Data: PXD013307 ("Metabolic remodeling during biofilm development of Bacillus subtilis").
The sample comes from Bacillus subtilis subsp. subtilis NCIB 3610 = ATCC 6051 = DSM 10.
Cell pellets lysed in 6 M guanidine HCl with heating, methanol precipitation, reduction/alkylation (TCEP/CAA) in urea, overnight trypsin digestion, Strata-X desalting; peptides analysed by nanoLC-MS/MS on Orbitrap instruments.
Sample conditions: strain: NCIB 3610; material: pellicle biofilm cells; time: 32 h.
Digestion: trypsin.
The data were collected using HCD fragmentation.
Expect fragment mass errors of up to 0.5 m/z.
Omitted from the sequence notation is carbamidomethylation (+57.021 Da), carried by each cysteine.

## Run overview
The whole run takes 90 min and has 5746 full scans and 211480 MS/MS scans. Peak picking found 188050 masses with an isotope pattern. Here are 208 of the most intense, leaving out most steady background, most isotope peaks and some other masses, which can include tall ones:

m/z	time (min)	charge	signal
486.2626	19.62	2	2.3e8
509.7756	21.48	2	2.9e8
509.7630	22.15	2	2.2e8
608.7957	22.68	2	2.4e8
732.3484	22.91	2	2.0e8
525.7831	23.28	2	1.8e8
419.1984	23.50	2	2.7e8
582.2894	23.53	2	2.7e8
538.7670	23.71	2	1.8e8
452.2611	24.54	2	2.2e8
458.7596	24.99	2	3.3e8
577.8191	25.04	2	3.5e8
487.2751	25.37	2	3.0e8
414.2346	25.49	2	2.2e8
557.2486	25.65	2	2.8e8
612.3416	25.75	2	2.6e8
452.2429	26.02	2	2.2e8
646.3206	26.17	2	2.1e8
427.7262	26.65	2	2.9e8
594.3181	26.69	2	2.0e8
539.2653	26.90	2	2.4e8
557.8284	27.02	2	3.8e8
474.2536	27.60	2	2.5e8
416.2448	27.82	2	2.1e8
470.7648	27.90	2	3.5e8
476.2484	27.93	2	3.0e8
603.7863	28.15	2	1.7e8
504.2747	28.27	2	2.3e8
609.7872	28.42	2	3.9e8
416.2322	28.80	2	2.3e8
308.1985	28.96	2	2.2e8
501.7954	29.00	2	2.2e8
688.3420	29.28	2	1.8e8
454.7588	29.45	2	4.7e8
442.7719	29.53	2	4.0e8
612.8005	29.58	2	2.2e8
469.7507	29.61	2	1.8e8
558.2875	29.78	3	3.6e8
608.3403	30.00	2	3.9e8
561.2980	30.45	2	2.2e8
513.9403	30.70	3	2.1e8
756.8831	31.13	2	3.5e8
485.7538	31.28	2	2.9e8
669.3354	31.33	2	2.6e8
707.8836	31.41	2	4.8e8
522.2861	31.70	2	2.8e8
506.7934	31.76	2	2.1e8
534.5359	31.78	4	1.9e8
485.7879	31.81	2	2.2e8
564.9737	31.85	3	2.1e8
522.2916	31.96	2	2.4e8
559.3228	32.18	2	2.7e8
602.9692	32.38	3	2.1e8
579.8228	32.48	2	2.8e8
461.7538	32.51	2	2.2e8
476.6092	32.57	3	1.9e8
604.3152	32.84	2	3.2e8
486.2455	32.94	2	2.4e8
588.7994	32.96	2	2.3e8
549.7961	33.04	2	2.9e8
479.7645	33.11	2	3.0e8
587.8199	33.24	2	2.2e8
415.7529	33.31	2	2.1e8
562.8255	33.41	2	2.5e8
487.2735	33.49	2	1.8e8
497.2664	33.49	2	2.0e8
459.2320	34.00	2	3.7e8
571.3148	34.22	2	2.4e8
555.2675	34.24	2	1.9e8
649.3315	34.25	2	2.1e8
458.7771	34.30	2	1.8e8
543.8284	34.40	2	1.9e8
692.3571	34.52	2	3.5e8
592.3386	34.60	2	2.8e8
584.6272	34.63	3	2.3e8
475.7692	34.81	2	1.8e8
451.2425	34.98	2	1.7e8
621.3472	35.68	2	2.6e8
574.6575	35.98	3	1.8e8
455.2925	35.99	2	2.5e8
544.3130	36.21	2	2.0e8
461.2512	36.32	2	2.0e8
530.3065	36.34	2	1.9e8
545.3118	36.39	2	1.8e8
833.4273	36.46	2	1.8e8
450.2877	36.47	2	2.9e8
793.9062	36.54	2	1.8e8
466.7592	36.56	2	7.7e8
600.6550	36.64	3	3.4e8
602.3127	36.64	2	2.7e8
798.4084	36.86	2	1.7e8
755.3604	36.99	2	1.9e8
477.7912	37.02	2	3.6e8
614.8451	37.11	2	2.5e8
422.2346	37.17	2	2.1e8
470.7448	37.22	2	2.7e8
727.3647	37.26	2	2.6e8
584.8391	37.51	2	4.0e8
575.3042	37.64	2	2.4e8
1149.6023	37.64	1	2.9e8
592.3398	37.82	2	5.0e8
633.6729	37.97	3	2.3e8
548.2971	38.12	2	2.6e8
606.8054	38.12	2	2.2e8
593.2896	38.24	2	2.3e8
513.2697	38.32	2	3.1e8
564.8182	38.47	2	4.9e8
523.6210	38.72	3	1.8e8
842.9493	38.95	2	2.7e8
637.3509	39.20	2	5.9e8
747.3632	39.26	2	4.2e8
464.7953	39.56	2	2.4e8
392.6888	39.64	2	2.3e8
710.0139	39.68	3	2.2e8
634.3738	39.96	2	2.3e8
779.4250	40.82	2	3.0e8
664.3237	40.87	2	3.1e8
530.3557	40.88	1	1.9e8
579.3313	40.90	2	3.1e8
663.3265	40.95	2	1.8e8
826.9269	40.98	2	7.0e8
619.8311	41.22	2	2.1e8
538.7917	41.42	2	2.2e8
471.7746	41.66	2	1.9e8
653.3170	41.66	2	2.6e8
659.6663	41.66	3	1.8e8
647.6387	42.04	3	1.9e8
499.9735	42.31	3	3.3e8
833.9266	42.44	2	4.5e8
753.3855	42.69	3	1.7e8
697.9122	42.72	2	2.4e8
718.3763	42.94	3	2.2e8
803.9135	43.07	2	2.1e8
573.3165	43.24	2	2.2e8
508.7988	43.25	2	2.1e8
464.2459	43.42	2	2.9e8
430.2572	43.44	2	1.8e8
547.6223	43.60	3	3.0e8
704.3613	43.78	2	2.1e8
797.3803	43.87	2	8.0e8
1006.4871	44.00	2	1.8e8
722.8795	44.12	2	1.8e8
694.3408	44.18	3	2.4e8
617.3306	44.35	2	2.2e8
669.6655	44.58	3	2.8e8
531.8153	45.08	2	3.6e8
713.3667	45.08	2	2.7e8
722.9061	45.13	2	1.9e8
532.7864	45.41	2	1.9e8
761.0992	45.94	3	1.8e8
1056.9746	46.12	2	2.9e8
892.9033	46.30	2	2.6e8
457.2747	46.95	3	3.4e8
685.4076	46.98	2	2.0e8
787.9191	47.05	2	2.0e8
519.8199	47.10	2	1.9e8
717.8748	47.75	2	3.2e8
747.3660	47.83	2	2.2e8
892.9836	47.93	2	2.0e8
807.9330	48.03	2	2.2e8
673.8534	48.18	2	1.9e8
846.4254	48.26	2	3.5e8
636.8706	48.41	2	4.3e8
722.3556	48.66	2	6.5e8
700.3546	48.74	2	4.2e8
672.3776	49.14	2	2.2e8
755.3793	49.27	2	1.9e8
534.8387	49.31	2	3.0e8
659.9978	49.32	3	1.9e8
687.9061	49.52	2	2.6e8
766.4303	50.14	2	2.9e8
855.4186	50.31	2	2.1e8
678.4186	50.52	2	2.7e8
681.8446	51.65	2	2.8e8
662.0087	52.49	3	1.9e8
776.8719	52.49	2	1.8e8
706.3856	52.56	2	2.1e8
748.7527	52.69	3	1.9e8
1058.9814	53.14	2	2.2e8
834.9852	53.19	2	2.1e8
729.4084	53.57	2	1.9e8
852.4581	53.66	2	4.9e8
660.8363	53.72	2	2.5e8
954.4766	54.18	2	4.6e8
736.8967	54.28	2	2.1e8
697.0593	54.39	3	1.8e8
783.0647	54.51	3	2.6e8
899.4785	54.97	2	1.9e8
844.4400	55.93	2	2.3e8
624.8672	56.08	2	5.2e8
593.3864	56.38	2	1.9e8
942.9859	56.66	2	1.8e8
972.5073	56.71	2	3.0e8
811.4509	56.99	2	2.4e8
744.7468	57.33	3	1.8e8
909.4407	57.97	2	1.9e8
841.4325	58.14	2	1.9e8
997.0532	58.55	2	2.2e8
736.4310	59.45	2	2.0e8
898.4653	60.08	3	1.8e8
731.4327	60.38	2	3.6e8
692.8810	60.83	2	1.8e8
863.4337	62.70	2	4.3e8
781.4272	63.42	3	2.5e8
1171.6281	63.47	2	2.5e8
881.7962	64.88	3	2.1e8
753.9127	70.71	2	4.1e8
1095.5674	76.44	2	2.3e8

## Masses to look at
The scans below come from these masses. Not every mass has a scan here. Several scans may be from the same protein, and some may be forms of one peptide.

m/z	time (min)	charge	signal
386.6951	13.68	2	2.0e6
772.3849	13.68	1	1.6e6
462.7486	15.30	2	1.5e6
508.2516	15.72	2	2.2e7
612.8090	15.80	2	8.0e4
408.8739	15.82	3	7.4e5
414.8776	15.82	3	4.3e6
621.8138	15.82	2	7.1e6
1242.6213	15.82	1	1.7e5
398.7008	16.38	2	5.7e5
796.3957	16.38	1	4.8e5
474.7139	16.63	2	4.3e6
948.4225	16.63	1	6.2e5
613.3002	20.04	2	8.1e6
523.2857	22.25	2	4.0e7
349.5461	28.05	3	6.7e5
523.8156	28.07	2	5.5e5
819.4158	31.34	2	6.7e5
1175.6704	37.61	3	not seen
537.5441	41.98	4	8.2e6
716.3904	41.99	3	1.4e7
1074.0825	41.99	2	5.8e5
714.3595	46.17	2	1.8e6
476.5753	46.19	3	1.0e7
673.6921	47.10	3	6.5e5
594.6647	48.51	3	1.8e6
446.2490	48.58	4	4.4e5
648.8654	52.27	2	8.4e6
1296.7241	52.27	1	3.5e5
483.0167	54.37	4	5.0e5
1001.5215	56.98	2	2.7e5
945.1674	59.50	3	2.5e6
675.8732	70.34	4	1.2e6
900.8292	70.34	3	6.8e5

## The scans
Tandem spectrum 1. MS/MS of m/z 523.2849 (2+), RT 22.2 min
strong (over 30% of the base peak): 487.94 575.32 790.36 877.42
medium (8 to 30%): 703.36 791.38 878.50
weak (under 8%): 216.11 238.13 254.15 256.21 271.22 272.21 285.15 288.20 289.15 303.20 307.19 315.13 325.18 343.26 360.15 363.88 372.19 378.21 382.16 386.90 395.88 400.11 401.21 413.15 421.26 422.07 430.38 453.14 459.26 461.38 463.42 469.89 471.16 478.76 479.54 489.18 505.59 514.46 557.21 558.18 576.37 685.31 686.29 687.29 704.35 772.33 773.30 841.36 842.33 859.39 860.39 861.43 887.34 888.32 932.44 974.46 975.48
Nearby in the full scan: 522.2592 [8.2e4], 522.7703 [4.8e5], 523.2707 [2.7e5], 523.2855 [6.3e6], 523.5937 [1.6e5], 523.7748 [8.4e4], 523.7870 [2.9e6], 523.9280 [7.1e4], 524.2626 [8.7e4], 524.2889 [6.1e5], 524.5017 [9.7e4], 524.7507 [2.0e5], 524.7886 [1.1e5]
Best candidate: APSSQSSIIR
Confidence: very strong
From: Stage 0 sporulation protein A (spo0A, P06534)
Explained peaks: 288.20 = y2 | 401.21 = y3 | 575.32 = y5 | 703.36 = y6 | 790.36 = y7 | 877.42 = y8 | 974.46 = y9 | 487.94 = y9^2 | 256.21 = b3 | 471.16 = b5 | 271.22 = y2-17 | 686.29 = y6-17 | 772.33 = y7-18 | 859.39 = y8-18 | 238.13 = b3-18 | 325.18 = b4-18 | 576.37 = y5 13C | 687.29 = y6-17 13C | 704.35 = y6 13C | 791.38 = y7 13C | 878.50 = y8 13C | 975.48 = y9 13C

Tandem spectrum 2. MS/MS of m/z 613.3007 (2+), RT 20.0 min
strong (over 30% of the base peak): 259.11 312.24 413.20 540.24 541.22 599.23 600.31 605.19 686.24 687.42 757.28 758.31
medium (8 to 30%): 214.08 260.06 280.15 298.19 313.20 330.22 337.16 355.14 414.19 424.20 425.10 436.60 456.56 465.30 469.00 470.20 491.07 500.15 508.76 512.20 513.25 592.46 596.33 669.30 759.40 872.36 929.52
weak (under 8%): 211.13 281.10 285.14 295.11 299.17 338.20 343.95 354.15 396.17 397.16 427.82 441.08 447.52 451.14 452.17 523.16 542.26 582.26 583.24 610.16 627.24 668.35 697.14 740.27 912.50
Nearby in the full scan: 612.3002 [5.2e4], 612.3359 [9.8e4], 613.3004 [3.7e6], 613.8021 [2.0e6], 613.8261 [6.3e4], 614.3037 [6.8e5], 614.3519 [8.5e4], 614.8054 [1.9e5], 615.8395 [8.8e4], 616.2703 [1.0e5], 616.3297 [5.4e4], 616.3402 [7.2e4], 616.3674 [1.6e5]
Best candidate: [Gln->pyro-Glu]-QVSGNASSVTHR
Confidence: very strong
From: Stage 0 sporulation protein A (spo0A, P06534)
Explained peaks: 312.24 = y2 | 413.20 = y3 | 512.20 = y4 | 599.23 = y5 | 686.24 = y6 | 757.28 = y7 | 211.13 = b2 | 298.19 = b3 | 355.14 = b4 | 469.00 = b5 | 540.24 = b6 | 627.24 = b7 | 295.11 = y2-17 | 396.17 = y3-17 | 582.26 = y5-17 | 668.35 = y6-18 | 669.30 = y6-17 | 740.27 = y7-17 | 280.15 = b3-18 | 337.16 = b4-18 | 451.14 = b5-18 | 523.16 = b6-17 | 610.16 = b7-17 | 697.14 = b8-17 | 441.08 = a5 | 605.19 = prec-17^2

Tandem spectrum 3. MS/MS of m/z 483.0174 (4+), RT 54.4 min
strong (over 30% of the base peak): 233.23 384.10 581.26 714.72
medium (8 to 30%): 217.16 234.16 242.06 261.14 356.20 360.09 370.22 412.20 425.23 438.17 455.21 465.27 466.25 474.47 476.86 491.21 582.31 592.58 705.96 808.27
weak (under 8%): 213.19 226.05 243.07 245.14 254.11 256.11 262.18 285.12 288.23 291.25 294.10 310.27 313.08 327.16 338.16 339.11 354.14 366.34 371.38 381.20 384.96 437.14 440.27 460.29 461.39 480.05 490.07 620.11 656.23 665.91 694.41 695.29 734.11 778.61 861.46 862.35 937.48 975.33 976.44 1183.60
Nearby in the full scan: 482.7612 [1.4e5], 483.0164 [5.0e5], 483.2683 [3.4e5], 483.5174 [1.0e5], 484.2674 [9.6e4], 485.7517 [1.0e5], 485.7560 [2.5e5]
Best candidate: FILKPFDMENLVGHIR
Confidence: very strong
From: Stage 0 sporulation protein A (spo0A, P06534)
Explained peaks: 288.23 = y2 | 425.23 = y3 | 213.19 = y3^2 | 581.26 = y5 | 694.41 = y6 | 808.27 = y7 | 937.48 = y8 | 1183.60 = y10 | 592.58 = y10^2 | 714.72 = y12^2 | 476.86 = y12^3 | 778.61 = y13^2 | 261.14 = b2 | 861.46 = b7 | 465.27 = y4-17 | 356.20 = b3-18 | 233.23 = a2 | 466.25 = y4-17 13C | 582.31 = y5 13C | 862.35 = b7 13C

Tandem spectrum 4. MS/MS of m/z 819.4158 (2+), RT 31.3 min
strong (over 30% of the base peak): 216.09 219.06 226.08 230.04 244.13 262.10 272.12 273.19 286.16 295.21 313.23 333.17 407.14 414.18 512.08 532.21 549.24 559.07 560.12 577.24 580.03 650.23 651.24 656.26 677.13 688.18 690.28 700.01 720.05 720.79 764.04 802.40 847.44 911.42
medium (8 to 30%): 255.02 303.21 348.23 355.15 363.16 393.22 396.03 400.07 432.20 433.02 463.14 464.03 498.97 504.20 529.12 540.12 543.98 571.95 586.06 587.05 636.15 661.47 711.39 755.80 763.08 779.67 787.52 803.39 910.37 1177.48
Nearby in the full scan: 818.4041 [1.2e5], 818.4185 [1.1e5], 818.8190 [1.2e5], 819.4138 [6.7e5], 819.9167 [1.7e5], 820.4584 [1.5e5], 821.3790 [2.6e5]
Best candidate: AKPTNSEFIAM[Oxidation]VADK
Confidence: very strong
From: Stage 0 sporulation protein A (spo0A, P06534)
Explained peaks: 262.10 = y2 | 333.17 = y3 | 432.20 = y4 | 650.23 = y6 | 910.37 = y8 | 720.05 = y13^2 | 512.08 = b5 | 651.24 = y6 13C

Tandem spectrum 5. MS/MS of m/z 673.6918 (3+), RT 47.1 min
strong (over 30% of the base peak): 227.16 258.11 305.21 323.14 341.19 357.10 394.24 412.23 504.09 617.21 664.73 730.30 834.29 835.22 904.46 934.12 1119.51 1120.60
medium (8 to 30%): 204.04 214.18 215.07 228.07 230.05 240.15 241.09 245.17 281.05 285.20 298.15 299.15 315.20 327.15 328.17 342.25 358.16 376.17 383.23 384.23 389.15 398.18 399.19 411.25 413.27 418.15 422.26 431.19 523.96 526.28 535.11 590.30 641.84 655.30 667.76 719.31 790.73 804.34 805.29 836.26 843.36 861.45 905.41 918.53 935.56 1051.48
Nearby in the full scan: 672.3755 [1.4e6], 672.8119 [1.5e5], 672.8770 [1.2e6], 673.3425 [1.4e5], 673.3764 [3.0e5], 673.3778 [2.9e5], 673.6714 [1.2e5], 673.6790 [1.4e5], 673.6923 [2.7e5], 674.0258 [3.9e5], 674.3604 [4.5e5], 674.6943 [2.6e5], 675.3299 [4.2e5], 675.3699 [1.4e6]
Best candidate: QPNVIMLTAFGQEDVTKK
Confidence: strong
From: Stage 0 sporulation protein A (spo0A, P06534)
Explained peaks: 376.17 = y3 | 590.30 = y5 | 719.31 = y6 | 904.46 = y8 | 1051.48 = y9 | 526.28 = y9^2 | 323.14 = b3-17 | 422.26 = b4-17 | 641.84 = b12-18^2 | 411.25 = a4 | 667.76 = prec-18^3 | 905.41 = y8 13C

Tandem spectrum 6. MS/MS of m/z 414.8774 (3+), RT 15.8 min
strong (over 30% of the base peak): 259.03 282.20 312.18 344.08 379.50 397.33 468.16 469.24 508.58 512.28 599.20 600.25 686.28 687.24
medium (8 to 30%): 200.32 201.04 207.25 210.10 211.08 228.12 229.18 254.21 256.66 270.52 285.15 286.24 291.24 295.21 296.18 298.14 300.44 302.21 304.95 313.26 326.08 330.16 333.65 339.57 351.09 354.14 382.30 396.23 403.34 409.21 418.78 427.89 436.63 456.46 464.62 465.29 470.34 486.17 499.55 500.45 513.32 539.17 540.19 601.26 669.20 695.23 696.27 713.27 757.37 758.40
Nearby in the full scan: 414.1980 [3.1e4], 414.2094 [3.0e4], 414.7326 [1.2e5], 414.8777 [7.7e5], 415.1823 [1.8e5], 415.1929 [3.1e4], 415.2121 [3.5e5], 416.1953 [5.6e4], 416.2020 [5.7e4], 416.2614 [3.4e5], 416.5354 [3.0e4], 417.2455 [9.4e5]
Relative to scan 2, the neutral mass is about 17.02 Da heavier. Recurring here: scan 2's y2, y4, y5, y6 and y7. Moved by the same mass: that scan's b2 to 228.12, b5 to 486.17.
Best candidate: QVSGNASSVTHR
Confidence: very strong
From: Stage 0 sporulation protein A (spo0A, P06534)
Explained peaks: 312.18 = y2 | 512.28 = y4 | 599.20 = y5 | 686.28 = y6 | 344.08 = y6^2 | 757.37 = y7 | 379.50 = y7^2 | 464.62 = y9^2 | 508.58 = y10^2 | 228.12 = b2 | 486.17 = b5 | 396.23 = y3-17 | 210.10 = b2-18 | 211.08 = b2-17 | 298.14 = b3-17 | 354.14 = b4-18 | 468.16 = b5-18 | 513.32 = y4 13C

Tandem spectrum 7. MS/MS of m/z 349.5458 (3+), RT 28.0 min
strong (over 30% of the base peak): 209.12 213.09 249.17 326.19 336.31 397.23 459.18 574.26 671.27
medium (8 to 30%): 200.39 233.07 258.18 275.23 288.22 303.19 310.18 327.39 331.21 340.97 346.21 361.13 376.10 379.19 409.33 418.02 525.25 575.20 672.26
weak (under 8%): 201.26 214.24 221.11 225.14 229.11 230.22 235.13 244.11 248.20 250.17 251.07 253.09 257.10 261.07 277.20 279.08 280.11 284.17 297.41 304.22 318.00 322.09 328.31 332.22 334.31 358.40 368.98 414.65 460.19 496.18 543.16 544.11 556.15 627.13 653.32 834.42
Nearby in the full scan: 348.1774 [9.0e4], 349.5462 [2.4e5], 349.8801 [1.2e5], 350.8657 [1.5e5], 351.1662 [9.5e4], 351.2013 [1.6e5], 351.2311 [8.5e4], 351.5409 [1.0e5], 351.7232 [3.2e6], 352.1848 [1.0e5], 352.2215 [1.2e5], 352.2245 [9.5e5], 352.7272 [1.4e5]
Best candidate: VLYPDIAKK
Confidence: very strong
From: Stage 0 sporulation protein A (spo0A, P06534)
Explained peaks: 275.23 = y2 | 346.21 = y3 | 459.18 = y4 | 230.22 = y4^2 | 574.26 = y5 | 671.27 = y6 | 336.31 = y6^2 | 834.42 = y7 | 418.02 = y7^2 | 213.09 = b2 | 376.10 = b3 | 258.18 = y2-17 | 460.19 = y4 13C | 575.20 = y5 13C | 672.26 = y6 13C

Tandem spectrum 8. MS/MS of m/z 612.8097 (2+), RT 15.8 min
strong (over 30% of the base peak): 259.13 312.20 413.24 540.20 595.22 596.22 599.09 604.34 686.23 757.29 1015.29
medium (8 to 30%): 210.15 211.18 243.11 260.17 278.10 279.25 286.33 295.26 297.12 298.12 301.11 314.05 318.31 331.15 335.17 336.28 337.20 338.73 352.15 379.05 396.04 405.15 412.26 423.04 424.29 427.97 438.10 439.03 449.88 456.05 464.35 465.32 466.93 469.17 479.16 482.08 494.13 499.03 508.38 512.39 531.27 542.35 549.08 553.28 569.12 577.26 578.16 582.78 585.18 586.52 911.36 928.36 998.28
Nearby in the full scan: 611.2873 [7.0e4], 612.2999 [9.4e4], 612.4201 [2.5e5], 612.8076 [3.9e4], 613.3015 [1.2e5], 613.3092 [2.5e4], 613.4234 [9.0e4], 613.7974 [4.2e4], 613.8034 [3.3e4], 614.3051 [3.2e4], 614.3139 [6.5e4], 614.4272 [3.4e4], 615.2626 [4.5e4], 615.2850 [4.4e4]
Best candidate: unidentified

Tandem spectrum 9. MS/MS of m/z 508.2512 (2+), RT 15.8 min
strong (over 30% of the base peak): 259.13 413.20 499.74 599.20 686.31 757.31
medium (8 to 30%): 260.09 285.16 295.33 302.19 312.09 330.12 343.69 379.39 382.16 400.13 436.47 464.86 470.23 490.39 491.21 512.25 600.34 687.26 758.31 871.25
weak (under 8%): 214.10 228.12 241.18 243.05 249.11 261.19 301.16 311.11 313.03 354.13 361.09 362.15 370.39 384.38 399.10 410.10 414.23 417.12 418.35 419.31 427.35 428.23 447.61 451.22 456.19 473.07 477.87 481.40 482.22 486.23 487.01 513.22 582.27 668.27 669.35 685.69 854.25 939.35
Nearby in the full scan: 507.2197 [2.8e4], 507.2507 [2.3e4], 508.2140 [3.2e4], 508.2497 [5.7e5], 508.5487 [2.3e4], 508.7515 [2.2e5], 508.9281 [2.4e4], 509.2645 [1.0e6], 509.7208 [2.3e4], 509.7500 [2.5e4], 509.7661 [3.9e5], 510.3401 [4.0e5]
Compared with scan 6, this peptide measures about 227.12 Da lighter. Recurring here: scan 6's y4, y5, y6, y6^2, y7, y7^2 and y9^2. Moved by the same mass: scan 6's b5 to 259.13 (b3 here).
Best candidate: SGNASSVTHR
Confidence: very strong
From: Stage 0 sporulation protein A (spo0A, P06534)
Explained peaks: 413.20 = y3 | 512.25 = y4 | 599.20 = y5 | 686.31 = y6 | 343.69 = y6^2 | 757.31 = y7 | 379.39 = y7^2 | 871.25 = y8 | 436.47 = y8^2 | 464.86 = y9^2 | 259.13 = b3 | 330.12 = b4 | 417.12 = b5 | 582.27 = y5-17 | 668.27 = y6-18 | 241.18 = b3-18 | 399.10 = b5-18 | 400.13 = b5-17 | 486.23 = b6-18 | 302.19 = a4 | 312.09 = y2 or b4-18 | 499.74 = prec-18^2 | 414.23 = y3 13C | 513.22 = y4 13C | 600.34 = y5 13C | 758.31 = y7 13C

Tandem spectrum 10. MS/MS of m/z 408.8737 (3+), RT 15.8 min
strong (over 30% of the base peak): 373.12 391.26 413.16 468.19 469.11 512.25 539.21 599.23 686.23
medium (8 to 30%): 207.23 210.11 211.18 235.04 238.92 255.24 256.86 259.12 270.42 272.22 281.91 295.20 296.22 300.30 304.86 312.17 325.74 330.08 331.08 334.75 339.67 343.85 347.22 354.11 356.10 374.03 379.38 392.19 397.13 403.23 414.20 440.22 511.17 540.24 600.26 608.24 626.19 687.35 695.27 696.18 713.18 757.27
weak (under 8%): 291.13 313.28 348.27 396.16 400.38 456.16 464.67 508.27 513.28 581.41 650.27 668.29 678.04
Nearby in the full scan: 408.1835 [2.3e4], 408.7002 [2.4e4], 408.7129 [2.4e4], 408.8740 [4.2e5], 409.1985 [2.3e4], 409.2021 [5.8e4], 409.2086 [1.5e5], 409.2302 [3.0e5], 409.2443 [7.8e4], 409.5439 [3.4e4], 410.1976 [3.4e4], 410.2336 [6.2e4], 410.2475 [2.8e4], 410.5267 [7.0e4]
Best candidate: QVS[Dehydrated]GNASSVTHR
Confidence: weak
Alternatives: QVSGNAS[Dehydrated]SVTHR - weak; QVSGNASS[Dehydrated]VTHR - very weak
From: Stage 0 sporulation protein A (spo0A, P06534)
Explained peaks under the best match: 312.17 = y2 | 413.16 = y3 | 207.23 = y3^2 | 512.25 = y4 | 599.23 = y5 | 300.30 = y5^2 | 686.23 = y6 | 343.85 = y6^2 | 757.27 = y7 | 379.38 = y7^2 | 464.67 = y9^2 | 354.11 = b4 | 468.19 = b5 | 539.21 = b6 | 626.19 = b7 | 713.18 = b8 | 396.16 = y3-17 | 668.29 = y6-18 | 210.11 = b2-18 | 608.24 = b7-18 | 695.27 = b8-18 | 440.22 = a5 | 414.20 = y3 13C | 469.11 = b5 13C | 513.28 = y4 13C | 540.24 = b6 13C | 600.26 = y5 13C | 687.35 = y6 13C | 696.18 = b8-18 13C

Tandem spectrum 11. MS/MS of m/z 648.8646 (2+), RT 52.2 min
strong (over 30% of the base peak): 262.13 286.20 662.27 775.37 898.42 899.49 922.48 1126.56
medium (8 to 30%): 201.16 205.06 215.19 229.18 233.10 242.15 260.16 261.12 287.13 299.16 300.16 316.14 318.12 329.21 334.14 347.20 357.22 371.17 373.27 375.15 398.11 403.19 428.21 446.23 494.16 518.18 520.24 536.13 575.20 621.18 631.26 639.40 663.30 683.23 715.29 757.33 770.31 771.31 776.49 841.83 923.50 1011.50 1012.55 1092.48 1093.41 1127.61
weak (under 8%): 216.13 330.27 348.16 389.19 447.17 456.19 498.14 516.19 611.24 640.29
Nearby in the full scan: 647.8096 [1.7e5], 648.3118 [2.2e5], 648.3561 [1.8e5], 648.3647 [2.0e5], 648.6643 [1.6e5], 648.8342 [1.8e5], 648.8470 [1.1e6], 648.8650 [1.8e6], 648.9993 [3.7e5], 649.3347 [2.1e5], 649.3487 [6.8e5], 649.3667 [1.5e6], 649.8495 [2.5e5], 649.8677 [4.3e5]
Best candidate: AVDLGASYFILK
Confidence: very strong
From: Stage 0 sporulation protein A (spo0A, P06534)
Explained peaks: 260.16 = y2 | 373.27 = y3 | 520.24 = y4 | 683.23 = y5 | 770.31 = y6 | 898.42 = y8 | 1011.50 = y9 | 1126.56 = y10 | 286.20 = b3 | 456.19 = b5 | 242.15 = y2-18 | 371.17 = a4 | 428.21 = a5 | 771.31 = y6 13C | 899.49 = y8 13C | 1012.55 = y9 13C | 1127.61 = y10 13C

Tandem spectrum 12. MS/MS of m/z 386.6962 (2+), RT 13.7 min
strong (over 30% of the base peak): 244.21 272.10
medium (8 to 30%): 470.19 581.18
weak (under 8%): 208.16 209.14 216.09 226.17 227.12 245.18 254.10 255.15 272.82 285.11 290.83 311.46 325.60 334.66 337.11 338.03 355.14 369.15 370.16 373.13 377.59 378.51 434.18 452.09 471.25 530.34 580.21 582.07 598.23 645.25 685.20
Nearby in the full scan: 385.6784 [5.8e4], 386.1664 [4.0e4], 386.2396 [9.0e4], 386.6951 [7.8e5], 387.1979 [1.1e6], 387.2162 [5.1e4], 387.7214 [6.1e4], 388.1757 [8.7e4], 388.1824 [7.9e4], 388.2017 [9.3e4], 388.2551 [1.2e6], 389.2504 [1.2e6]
Best candidate: SSQPEPK
Confidence: strong
From: Stage 0 sporulation protein A (spo0A, P06534)
Explained peaks: 244.21 = y2 | 470.19 = y4 | 685.20 = y6 | 226.17 = y2-18 | 355.14 = y3-18 | 580.21 = y5-18 | 581.18 = y5-17 | 285.11 = b3-18 | 471.25 = y4 13C | 582.07 = y5-17 13C

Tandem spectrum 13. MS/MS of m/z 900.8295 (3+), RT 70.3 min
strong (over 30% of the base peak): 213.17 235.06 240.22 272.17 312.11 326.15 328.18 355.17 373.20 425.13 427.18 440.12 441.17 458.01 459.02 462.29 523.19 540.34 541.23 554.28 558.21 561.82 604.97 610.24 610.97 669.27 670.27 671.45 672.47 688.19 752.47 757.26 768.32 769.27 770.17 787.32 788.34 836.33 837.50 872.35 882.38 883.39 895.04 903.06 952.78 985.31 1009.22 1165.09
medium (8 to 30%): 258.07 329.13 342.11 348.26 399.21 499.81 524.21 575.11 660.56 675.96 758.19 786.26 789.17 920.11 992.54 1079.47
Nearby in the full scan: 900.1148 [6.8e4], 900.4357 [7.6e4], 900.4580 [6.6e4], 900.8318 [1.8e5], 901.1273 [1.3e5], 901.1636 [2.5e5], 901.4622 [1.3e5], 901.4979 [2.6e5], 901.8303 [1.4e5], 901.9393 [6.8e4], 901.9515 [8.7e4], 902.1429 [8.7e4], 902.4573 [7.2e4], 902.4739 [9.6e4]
Best candidate: EKDPDVLVLDIIMPHLDGLAVLER
Confidence: very strong
From: Stage 0 sporulation protein A (spo0A, P06534)
Explained peaks: 757.26 = y7 | 872.35 = y8 | 985.31 = y9 | 903.06 = y16^2 | 952.78 = y17^2 | 1009.22 = y18^2 | 1165.09 = y21^2 | 258.07 = b2 | 373.20 = b3 | 399.21 = b7^2 or y3-18 | 675.96 = y12^2 or b12^2 | 895.04 = prec-18^3 | 758.19 = y7 13C

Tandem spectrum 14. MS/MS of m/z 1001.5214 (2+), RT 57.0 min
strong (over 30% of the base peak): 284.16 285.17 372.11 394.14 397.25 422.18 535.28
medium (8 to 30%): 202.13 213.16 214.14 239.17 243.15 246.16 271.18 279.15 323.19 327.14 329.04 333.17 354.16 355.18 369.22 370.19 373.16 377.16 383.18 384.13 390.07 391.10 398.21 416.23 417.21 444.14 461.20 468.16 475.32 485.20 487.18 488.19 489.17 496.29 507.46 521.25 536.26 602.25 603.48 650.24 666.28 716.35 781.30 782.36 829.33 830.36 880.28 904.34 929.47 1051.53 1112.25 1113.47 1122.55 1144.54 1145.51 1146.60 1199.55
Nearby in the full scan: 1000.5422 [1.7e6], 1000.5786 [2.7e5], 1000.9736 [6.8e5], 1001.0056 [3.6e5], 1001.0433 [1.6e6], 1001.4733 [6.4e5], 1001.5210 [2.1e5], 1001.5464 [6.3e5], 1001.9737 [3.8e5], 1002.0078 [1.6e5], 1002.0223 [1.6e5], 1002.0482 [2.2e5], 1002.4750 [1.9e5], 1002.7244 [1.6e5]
Best candidate: [Gln->pyro-Glu]-QPNVIMLTAFGQEDVTKK
Confidence: strong
From: Stage 0 sporulation protein A (spo0A, P06534)
Explained peaks: 475.32 = y4 | 904.34 = y8 | 1051.53 = y9 | 1122.55 = y10 | 323.19 = b3 | 422.18 = b4 | 535.28 = b5 | 666.28 = b6 | 880.28 = b8 | 829.33 = y7-18 | 830.36 = y7-17 | 394.14 = a4 | 536.26 = b5 13C

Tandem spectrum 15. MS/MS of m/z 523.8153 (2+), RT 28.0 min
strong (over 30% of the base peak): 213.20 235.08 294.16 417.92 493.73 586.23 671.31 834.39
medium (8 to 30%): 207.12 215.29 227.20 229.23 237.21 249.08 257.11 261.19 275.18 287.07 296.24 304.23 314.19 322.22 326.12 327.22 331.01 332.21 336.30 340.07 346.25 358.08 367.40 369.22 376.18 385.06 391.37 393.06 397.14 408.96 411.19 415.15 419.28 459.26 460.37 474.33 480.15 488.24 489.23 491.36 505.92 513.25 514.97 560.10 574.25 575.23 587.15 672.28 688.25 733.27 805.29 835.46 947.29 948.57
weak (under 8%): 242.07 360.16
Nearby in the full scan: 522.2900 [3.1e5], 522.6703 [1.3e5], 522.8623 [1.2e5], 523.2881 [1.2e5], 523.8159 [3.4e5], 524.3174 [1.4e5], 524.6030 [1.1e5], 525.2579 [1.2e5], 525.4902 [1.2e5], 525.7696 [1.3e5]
Same neutral mass as scan 7, at another charge and at about the same time. Recurring here: that scan's y2, y3, y4, y5, y6, y6^2, y7 and y7^2.
Best candidate: VLYPDIAKK
Confidence: very strong
From: Stage 0 sporulation protein A (spo0A, P06534)
Explained peaks: 275.18 = y2 | 346.25 = y3 | 459.26 = y4 | 574.25 = y5 | 671.31 = y6 | 336.30 = y6^2 | 834.39 = y7 | 417.92 = y7^2 | 474.33 = y8^2 | 213.20 = b2 | 376.18 = b3 | 358.08 = b3-18 | 514.97 = prec-18^2 | 672.28 = y6 13C | 835.46 = y7 13C

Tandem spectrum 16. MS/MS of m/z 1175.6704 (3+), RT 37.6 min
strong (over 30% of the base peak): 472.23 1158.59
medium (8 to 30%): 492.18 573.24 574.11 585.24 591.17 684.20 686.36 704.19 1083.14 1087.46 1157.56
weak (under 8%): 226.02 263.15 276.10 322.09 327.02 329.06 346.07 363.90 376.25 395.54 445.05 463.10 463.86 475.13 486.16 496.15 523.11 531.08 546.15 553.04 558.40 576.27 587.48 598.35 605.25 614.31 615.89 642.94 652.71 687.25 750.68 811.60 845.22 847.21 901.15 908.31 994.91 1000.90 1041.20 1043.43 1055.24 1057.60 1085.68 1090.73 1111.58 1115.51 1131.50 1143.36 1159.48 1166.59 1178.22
Best candidate: not identified

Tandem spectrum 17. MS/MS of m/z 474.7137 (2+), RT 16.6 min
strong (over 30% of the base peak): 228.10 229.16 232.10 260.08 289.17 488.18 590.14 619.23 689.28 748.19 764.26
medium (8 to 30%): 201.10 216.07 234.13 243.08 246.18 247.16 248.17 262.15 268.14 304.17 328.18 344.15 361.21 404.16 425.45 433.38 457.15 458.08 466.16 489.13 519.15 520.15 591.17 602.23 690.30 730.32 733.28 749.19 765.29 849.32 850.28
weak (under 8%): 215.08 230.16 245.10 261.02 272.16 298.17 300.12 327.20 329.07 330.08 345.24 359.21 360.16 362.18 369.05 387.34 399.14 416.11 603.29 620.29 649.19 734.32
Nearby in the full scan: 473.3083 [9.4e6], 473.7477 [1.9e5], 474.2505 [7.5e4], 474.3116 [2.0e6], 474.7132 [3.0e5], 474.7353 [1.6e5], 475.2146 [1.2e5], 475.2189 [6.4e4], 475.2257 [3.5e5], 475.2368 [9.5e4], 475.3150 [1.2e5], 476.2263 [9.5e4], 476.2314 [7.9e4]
Best candidate: VCVADDNR
Confidence: very strong
From: Stage 0 sporulation protein A (spo0A, P06534)
Explained peaks: 289.17 = y2 | 404.16 = y3 | 519.15 = y4 | 590.14 = y5 | 689.28 = y6 | 849.32 = y7 | 425.45 = y7^2 | 260.08 = b2 | 359.21 = b3 | 272.16 = y2-17 | 232.10 = a2 | 591.17 = y5 13C | 690.30 = y6 13C | 850.28 = y7 13C

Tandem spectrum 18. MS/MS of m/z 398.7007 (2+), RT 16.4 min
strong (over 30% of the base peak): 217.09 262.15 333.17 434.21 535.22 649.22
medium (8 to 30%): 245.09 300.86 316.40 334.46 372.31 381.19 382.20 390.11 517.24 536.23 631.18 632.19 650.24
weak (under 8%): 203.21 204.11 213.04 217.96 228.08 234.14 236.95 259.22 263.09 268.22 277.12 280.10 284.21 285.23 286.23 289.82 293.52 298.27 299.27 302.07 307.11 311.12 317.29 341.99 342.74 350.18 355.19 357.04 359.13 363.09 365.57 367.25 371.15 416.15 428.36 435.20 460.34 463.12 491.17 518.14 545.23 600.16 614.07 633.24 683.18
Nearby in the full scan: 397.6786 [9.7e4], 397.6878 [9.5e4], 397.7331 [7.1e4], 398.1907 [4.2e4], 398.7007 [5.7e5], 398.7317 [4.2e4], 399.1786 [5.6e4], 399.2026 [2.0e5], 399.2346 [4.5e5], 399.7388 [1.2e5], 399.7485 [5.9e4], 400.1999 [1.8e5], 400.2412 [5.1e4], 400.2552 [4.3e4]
Best candidate: FNTTASR
Confidence: very strong
From: Stage 0 sporulation protein A (spo0A, P06534)
Explained peaks: 333.17 = y3 | 434.21 = y4 | 535.22 = y5 | 649.22 = y6 | 363.09 = b3 | 632.19 = y6-17 | 234.14 = a2 | 245.09 = b2-17 or y2-17 | 262.15 = y2 or b2 | 517.24 = b5-18 or y5-18 | 435.20 = y4 13C | 536.23 = y5 13C | 633.24 = y6-17 13C | 650.24 = y6 13C

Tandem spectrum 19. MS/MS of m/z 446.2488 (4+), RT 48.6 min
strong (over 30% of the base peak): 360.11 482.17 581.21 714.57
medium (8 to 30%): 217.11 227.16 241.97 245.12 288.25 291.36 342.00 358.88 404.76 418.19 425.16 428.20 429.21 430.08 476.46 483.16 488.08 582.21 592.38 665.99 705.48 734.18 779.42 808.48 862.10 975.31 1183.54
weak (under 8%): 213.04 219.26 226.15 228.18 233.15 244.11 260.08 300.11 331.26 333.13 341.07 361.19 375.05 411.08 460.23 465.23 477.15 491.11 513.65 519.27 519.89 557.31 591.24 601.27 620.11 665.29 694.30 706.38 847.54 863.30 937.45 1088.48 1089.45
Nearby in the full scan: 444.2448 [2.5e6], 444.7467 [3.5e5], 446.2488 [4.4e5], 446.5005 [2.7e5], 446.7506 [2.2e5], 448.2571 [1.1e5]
Relative to scan 3, the neutral mass is about 147.07 Da lighter. Shared peaks include scan 3's y2, y3, y5, y6, y7, y8, y10 and y12^2.
Best candidate: ILKPFDMENLVGHIR
Confidence: very strong
From: Stage 0 sporulation protein A (spo0A, P06534)
Explained peaks: 288.25 = y2 | 425.16 = y3 | 482.17 = y4 | 241.97 = y4^2 | 581.21 = y5 | 694.30 = y6 | 808.48 = y7 | 404.76 = y7^2 | 937.45 = y8 | 1183.54 = y10 | 665.99 = y11^2 | 714.57 = y12^2 | 227.16 = b2 | 488.08 = b8^2 | 1088.48 = b9 | 601.27 = b10^2 | 465.23 = y4-17 | 705.48 = y12-18^2 | 291.36 = y5^2 or b5-18^2 | 592.38 = y10^2 or b10-18^2 | 483.16 = y4 13C | 582.21 = y5 13C

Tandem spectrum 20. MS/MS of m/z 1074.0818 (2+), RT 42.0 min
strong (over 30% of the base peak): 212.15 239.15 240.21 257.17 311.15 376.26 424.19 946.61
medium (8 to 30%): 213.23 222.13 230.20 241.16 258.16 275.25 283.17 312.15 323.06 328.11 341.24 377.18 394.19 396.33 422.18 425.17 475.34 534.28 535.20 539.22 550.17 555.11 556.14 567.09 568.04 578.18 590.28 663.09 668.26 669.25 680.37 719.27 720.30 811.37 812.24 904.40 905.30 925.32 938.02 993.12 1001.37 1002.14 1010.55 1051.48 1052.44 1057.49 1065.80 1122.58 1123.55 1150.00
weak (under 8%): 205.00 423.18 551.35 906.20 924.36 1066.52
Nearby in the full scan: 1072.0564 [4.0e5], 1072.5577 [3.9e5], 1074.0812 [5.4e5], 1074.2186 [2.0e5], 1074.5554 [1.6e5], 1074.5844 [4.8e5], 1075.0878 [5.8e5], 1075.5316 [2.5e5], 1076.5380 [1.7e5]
Against scan 5, this peptide measures about 128.10 Da heavier. Recurring here: that scan's y3, y5, y6, y8 and y9.
Best candidate: KQPNVIMLTAFGQEDVTKK
Confidence: very strong
From: Stage 0 sporulation protein A (spo0A, P06534)
Explained peaks: 275.25 = y2 | 376.26 = y3 | 475.34 = y4 | 590.28 = y5 | 719.27 = y6 | 904.40 = y8 | 1051.48 = y9 | 1122.58 = y10 | 257.17 = b2 | 680.37 = b6 | 811.37 = b7 | 924.36 = b8 | 239.15 = b2-18 | 240.21 = b2-17 | 720.30 = y6 13C | 1052.44 = y9 13C | 1123.55 = y10 13C

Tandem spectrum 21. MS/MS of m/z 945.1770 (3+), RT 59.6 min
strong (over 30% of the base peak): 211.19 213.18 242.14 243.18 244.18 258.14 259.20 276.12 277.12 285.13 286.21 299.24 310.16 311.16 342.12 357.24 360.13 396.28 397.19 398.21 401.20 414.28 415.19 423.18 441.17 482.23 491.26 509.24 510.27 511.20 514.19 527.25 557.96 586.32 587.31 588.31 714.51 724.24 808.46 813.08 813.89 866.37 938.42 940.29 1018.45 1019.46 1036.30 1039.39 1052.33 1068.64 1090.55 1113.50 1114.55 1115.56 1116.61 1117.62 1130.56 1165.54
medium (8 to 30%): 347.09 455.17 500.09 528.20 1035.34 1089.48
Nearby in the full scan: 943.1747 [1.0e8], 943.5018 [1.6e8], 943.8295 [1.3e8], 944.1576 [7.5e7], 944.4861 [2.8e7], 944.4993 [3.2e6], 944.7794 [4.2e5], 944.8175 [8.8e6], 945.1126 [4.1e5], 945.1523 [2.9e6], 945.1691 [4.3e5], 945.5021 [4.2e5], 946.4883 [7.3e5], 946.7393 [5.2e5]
Against scan 3, this peptide measures about 904.47 Da heavier. Shared peaks include scan 3's y7 and y12^2. Shifted by that mass: scan 3's b2 to 1165.54 (b11 here).
Best candidate: KAVDLGASYFILKPFDMENLVGHIR
Confidence: strong
From: Stage 0 sporulation protein A (spo0A, P06534)
Explained peaks: 482.23 = y4 | 808.46 = y7 | 1068.64 = y9 | 714.51 = y12^2 | 1090.55 = y18^2 | 299.24 = b3 | 414.28 = b4 | 527.25 = b5 | 1165.54 = b11 | 1035.34 = b10-17

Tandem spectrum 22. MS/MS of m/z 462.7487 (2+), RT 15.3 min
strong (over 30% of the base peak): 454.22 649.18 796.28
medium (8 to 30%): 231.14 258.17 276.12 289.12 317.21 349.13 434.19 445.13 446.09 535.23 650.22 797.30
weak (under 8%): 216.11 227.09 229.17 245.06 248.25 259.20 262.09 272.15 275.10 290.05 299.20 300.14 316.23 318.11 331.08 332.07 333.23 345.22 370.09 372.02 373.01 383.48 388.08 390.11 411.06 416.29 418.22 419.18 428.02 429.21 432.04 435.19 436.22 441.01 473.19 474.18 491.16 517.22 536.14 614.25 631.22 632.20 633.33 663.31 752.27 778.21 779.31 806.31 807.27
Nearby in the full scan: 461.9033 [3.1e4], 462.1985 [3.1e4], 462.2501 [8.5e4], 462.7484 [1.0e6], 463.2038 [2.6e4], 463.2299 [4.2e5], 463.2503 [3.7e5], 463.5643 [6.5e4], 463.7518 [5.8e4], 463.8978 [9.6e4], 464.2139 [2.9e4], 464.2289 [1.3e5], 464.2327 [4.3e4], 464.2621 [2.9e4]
Relative to scan 18, this peptide measures about 128.10 Da heavier. Shared peaks include scan 18's y3, y4, y5 and y6. Moved by the same mass: that scan's b3 to 491.16 (b4 here).
Best candidate: KFNTTASR
Confidence: very strong
From: Stage 0 sporulation protein A (spo0A, P06534)
Explained peaks: 262.09 = y2 | 333.23 = y3 | 434.19 = y4 | 535.23 = y5 | 649.18 = y6 | 796.28 = y7 | 276.12 = b2 | 491.16 = b4 | 663.31 = b6 | 245.06 = y2-17 | 517.22 = y5-18 | 631.22 = y6-18 | 779.31 = y7-17 | 258.17 = b2-18 | 473.19 = b4-18 | 435.19 = y4 13C | 536.14 = y5 13C | 650.22 = y6 13C | 797.30 = y7 13C

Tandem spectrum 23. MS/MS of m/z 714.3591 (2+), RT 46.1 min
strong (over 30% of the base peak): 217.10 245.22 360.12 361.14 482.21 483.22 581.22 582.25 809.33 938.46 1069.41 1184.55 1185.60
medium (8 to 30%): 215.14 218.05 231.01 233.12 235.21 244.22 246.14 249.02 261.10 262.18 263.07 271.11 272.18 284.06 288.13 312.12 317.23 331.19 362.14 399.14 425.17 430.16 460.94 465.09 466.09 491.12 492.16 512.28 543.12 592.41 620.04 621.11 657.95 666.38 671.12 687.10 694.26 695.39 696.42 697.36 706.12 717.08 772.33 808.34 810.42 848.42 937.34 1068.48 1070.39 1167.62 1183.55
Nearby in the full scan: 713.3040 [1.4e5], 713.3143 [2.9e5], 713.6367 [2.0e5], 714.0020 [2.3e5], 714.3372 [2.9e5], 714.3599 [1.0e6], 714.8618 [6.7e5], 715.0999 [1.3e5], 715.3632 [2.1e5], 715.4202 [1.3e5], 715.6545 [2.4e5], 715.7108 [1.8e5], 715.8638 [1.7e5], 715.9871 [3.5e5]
Against scan 19, this peptide measures about 354.26 Da lighter. The peaks in common include that scan's y2, y3, y4, y5, y6, y7, y8 and y10.
Best candidate: PFDMENLVGHIR
Confidence: very strong
From: Stage 0 sporulation protein A (spo0A, P06534)
Explained peaks: 288.13 = y2 | 425.17 = y3 | 482.21 = y4 | 581.22 = y5 | 694.26 = y6 | 808.34 = y7 | 937.34 = y8 | 1068.48 = y9 | 1183.55 = y10 | 592.41 = y10^2 | 245.22 = b2 | 360.12 = b3 | 491.12 = b4 | 620.04 = b5 | 271.11 = y2-17 | 717.08 = b6-17 | 217.10 = a2 | 695.39 = y6 13C

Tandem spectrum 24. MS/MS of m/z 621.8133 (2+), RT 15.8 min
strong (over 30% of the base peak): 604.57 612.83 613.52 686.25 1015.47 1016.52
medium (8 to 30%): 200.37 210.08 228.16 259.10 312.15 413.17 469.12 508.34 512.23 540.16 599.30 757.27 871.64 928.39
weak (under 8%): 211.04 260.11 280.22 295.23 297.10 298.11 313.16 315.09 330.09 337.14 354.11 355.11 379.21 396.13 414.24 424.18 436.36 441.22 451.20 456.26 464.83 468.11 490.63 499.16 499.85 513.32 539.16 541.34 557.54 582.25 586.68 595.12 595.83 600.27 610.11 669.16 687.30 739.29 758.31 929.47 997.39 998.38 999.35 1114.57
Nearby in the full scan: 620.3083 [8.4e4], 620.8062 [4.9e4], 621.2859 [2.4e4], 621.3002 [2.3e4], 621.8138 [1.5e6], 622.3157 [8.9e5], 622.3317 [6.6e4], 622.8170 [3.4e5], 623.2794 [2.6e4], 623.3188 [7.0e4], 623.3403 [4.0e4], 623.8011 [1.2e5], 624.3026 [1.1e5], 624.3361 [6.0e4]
The same neutral mass as scan 6, in a different charge state and at about the same time. Shared peaks include that scan's y2, y4, y5, y6, y7, y7^2, y9^2 and y10^2.
Best candidate: QVSGNASSVTHR
Confidence: very strong
From: Stage 0 sporulation protein A (spo0A, P06534)
Explained peaks: 312.15 = y2 | 413.17 = y3 | 512.23 = y4 | 599.30 = y5 | 686.25 = y6 | 757.27 = y7 | 379.21 = y7^2 | 928.39 = y9 | 464.83 = y9^2 | 1015.47 = y10 | 508.34 = y10^2 | 1114.57 = y11 | 228.16 = b2 | 315.09 = b3 | 396.13 = y3-17 | 582.25 = y5-17 | 739.29 = y7-18 | 997.39 = y10-18 | 998.38 = y10-17 | 210.08 = b2-18 | 297.10 = b3-18 | 298.11 = b3-17 | 354.11 = b4-18 | 468.11 = b5-18 | 469.12 = b5-17 | 539.16 = b6-18 | 540.16 = b6-17 | 612.83 = prec-18^2 | 414.24 = y3 13C | 513.32 = y4 13C | 541.34 = b6-17 13C | 600.27 = y5 13C | 687.30 = y6 13C | 758.31 = y7 13C | 929.47 = y9 13C | 999.35 = y10-17 13C | 1016.52 = y10 13C

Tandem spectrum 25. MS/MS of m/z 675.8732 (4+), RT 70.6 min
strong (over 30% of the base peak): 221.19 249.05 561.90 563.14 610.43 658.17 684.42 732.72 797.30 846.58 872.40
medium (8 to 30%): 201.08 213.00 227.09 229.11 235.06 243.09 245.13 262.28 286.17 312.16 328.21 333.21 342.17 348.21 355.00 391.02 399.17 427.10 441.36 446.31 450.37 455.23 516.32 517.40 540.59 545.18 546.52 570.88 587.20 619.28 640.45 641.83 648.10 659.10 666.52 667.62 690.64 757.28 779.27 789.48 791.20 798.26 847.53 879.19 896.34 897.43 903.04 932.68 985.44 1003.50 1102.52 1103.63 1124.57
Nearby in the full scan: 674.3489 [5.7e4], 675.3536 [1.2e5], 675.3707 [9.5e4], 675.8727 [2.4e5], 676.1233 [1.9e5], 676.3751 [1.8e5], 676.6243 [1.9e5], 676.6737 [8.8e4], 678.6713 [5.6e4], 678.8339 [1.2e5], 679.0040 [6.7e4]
The same neutral mass as scan 13, at another charge and at about the same time. Recurring here: that scan's y7, y8, y9 and y16^2.
Best candidate: EKDPDVLVLDIIMPHLDGLAVLER
Confidence: very strong
From: Stage 0 sporulation protein A (spo0A, P06534)
Explained peaks: 516.32 = y4 | 587.20 = y5 | 757.28 = y7 | 872.40 = y8 | 985.44 = y9 | 561.90 = y10^2 | 732.72 = y13^2 | 846.58 = y15^2 | 903.04 = y16^2 | 684.42 = b6 | 797.30 = b7 | 896.34 = b8 | 1124.57 = b10 | 619.28 = b11^2 | 355.00 = b3-18 | 779.27 = b7-18 | 399.17 = b7^2 or y3-18 | 610.43 = b16^3 or y11^2 | 798.26 = b7 13C

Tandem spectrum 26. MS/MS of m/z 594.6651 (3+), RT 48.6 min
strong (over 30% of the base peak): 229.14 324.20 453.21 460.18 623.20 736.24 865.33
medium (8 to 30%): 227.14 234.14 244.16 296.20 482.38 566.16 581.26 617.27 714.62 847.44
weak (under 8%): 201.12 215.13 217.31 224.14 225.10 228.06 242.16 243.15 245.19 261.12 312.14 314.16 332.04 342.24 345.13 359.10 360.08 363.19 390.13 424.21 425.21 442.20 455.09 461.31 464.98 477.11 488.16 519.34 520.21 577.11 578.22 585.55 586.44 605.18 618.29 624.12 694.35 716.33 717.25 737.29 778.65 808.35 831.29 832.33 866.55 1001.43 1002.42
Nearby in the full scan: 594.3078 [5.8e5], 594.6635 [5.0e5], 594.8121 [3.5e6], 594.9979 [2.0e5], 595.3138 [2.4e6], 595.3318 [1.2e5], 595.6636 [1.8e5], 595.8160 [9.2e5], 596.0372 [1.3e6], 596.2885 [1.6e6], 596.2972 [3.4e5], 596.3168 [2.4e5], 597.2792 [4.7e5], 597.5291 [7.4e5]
Same neutral mass as scan 19, at another charge and at about the same time. Shared peaks include scan 19's b2, y3, y4, y5, y6, y7 and y12^2.
Best candidate: ILKPFDMENLVGHIR
Confidence: very strong
From: Stage 0 sporulation protein A (spo0A, P06534)
Explained peaks: 425.21 = y3 | 482.38 = y4 | 581.26 = y5 | 694.35 = y6 | 808.35 = y7 | 714.62 = y12^2 | 227.14 = b2

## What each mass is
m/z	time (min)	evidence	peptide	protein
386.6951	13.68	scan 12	SSQPEPK	spo0A
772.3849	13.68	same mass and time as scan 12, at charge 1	SSQPEPK	spo0A
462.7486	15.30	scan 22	KFNTTASR	spo0A
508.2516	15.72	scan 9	SGNASSVTHR	spo0A
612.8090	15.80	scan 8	unknown	-
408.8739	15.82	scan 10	QVS[Dehydrated]GNASSVTHR (site uncertain)	spo0A
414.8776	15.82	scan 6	QVSGNASSVTHR	spo0A
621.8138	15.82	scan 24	QVSGNASSVTHR	spo0A
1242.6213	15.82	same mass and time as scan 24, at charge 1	QVSGNASSVTHR	spo0A
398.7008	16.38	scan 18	FNTTASR	spo0A
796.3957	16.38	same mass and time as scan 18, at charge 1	FNTTASR	spo0A
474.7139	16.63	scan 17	VCVADDNR	spo0A
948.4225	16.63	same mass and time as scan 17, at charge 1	VCVADDNR	spo0A
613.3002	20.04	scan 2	[Gln->pyro-Glu]-QVSGNASSVTHR	spo0A
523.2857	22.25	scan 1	APSSQSSIIR	spo0A
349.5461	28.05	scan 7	VLYPDIAKK	spo0A
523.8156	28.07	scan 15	VLYPDIAKK	spo0A
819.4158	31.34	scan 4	AKPTNSEFIAM[Oxidation]VADK	spo0A
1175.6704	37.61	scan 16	unknown	-
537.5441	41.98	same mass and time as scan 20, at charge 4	KQPNVIMLTAFGQEDVTKK	spo0A
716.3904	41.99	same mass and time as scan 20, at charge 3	KQPNVIMLTAFGQEDVTKK	spo0A
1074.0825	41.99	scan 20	KQPNVIMLTAFGQEDVTKK	spo0A
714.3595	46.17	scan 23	PFDMENLVGHIR	spo0A
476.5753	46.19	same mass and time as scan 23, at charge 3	PFDMENLVGHIR	spo0A
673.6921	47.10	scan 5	QPNVIMLTAFGQEDVTKK	spo0A
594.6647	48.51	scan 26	ILKPFDMENLVGHIR	spo0A
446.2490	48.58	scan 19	ILKPFDMENLVGHIR	spo0A
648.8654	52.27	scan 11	AVDLGASYFILK	spo0A
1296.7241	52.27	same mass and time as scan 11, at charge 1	AVDLGASYFILK	spo0A
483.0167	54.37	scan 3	FILKPFDMENLVGHIR	spo0A
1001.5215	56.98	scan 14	[Gln->pyro-Glu]-QPNVIMLTAFGQEDVTKK	spo0A
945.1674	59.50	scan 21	KAVDLGASYFILKPFDMENLVGHIR	spo0A
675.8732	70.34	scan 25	EKDPDVLVLDIIMPHLDGLAVLER	spo0A
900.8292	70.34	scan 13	EKDPDVLVLDIIMPHLDGLAVLER	spo0A

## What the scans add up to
- Scans 1, 2, 3, 4, 5, 6, 7, 9, 10, 11, 12, 13, 14, 15, 17, 18, 19, 20, 21, 22, 23, 24, 25 and 26: 17 peptides of Stage 0 sporulation protein A (spo0A, P06534). These scans cover residues 6-13, 47-70, 78-149, 196-211 and 245-259 of its 267 residues.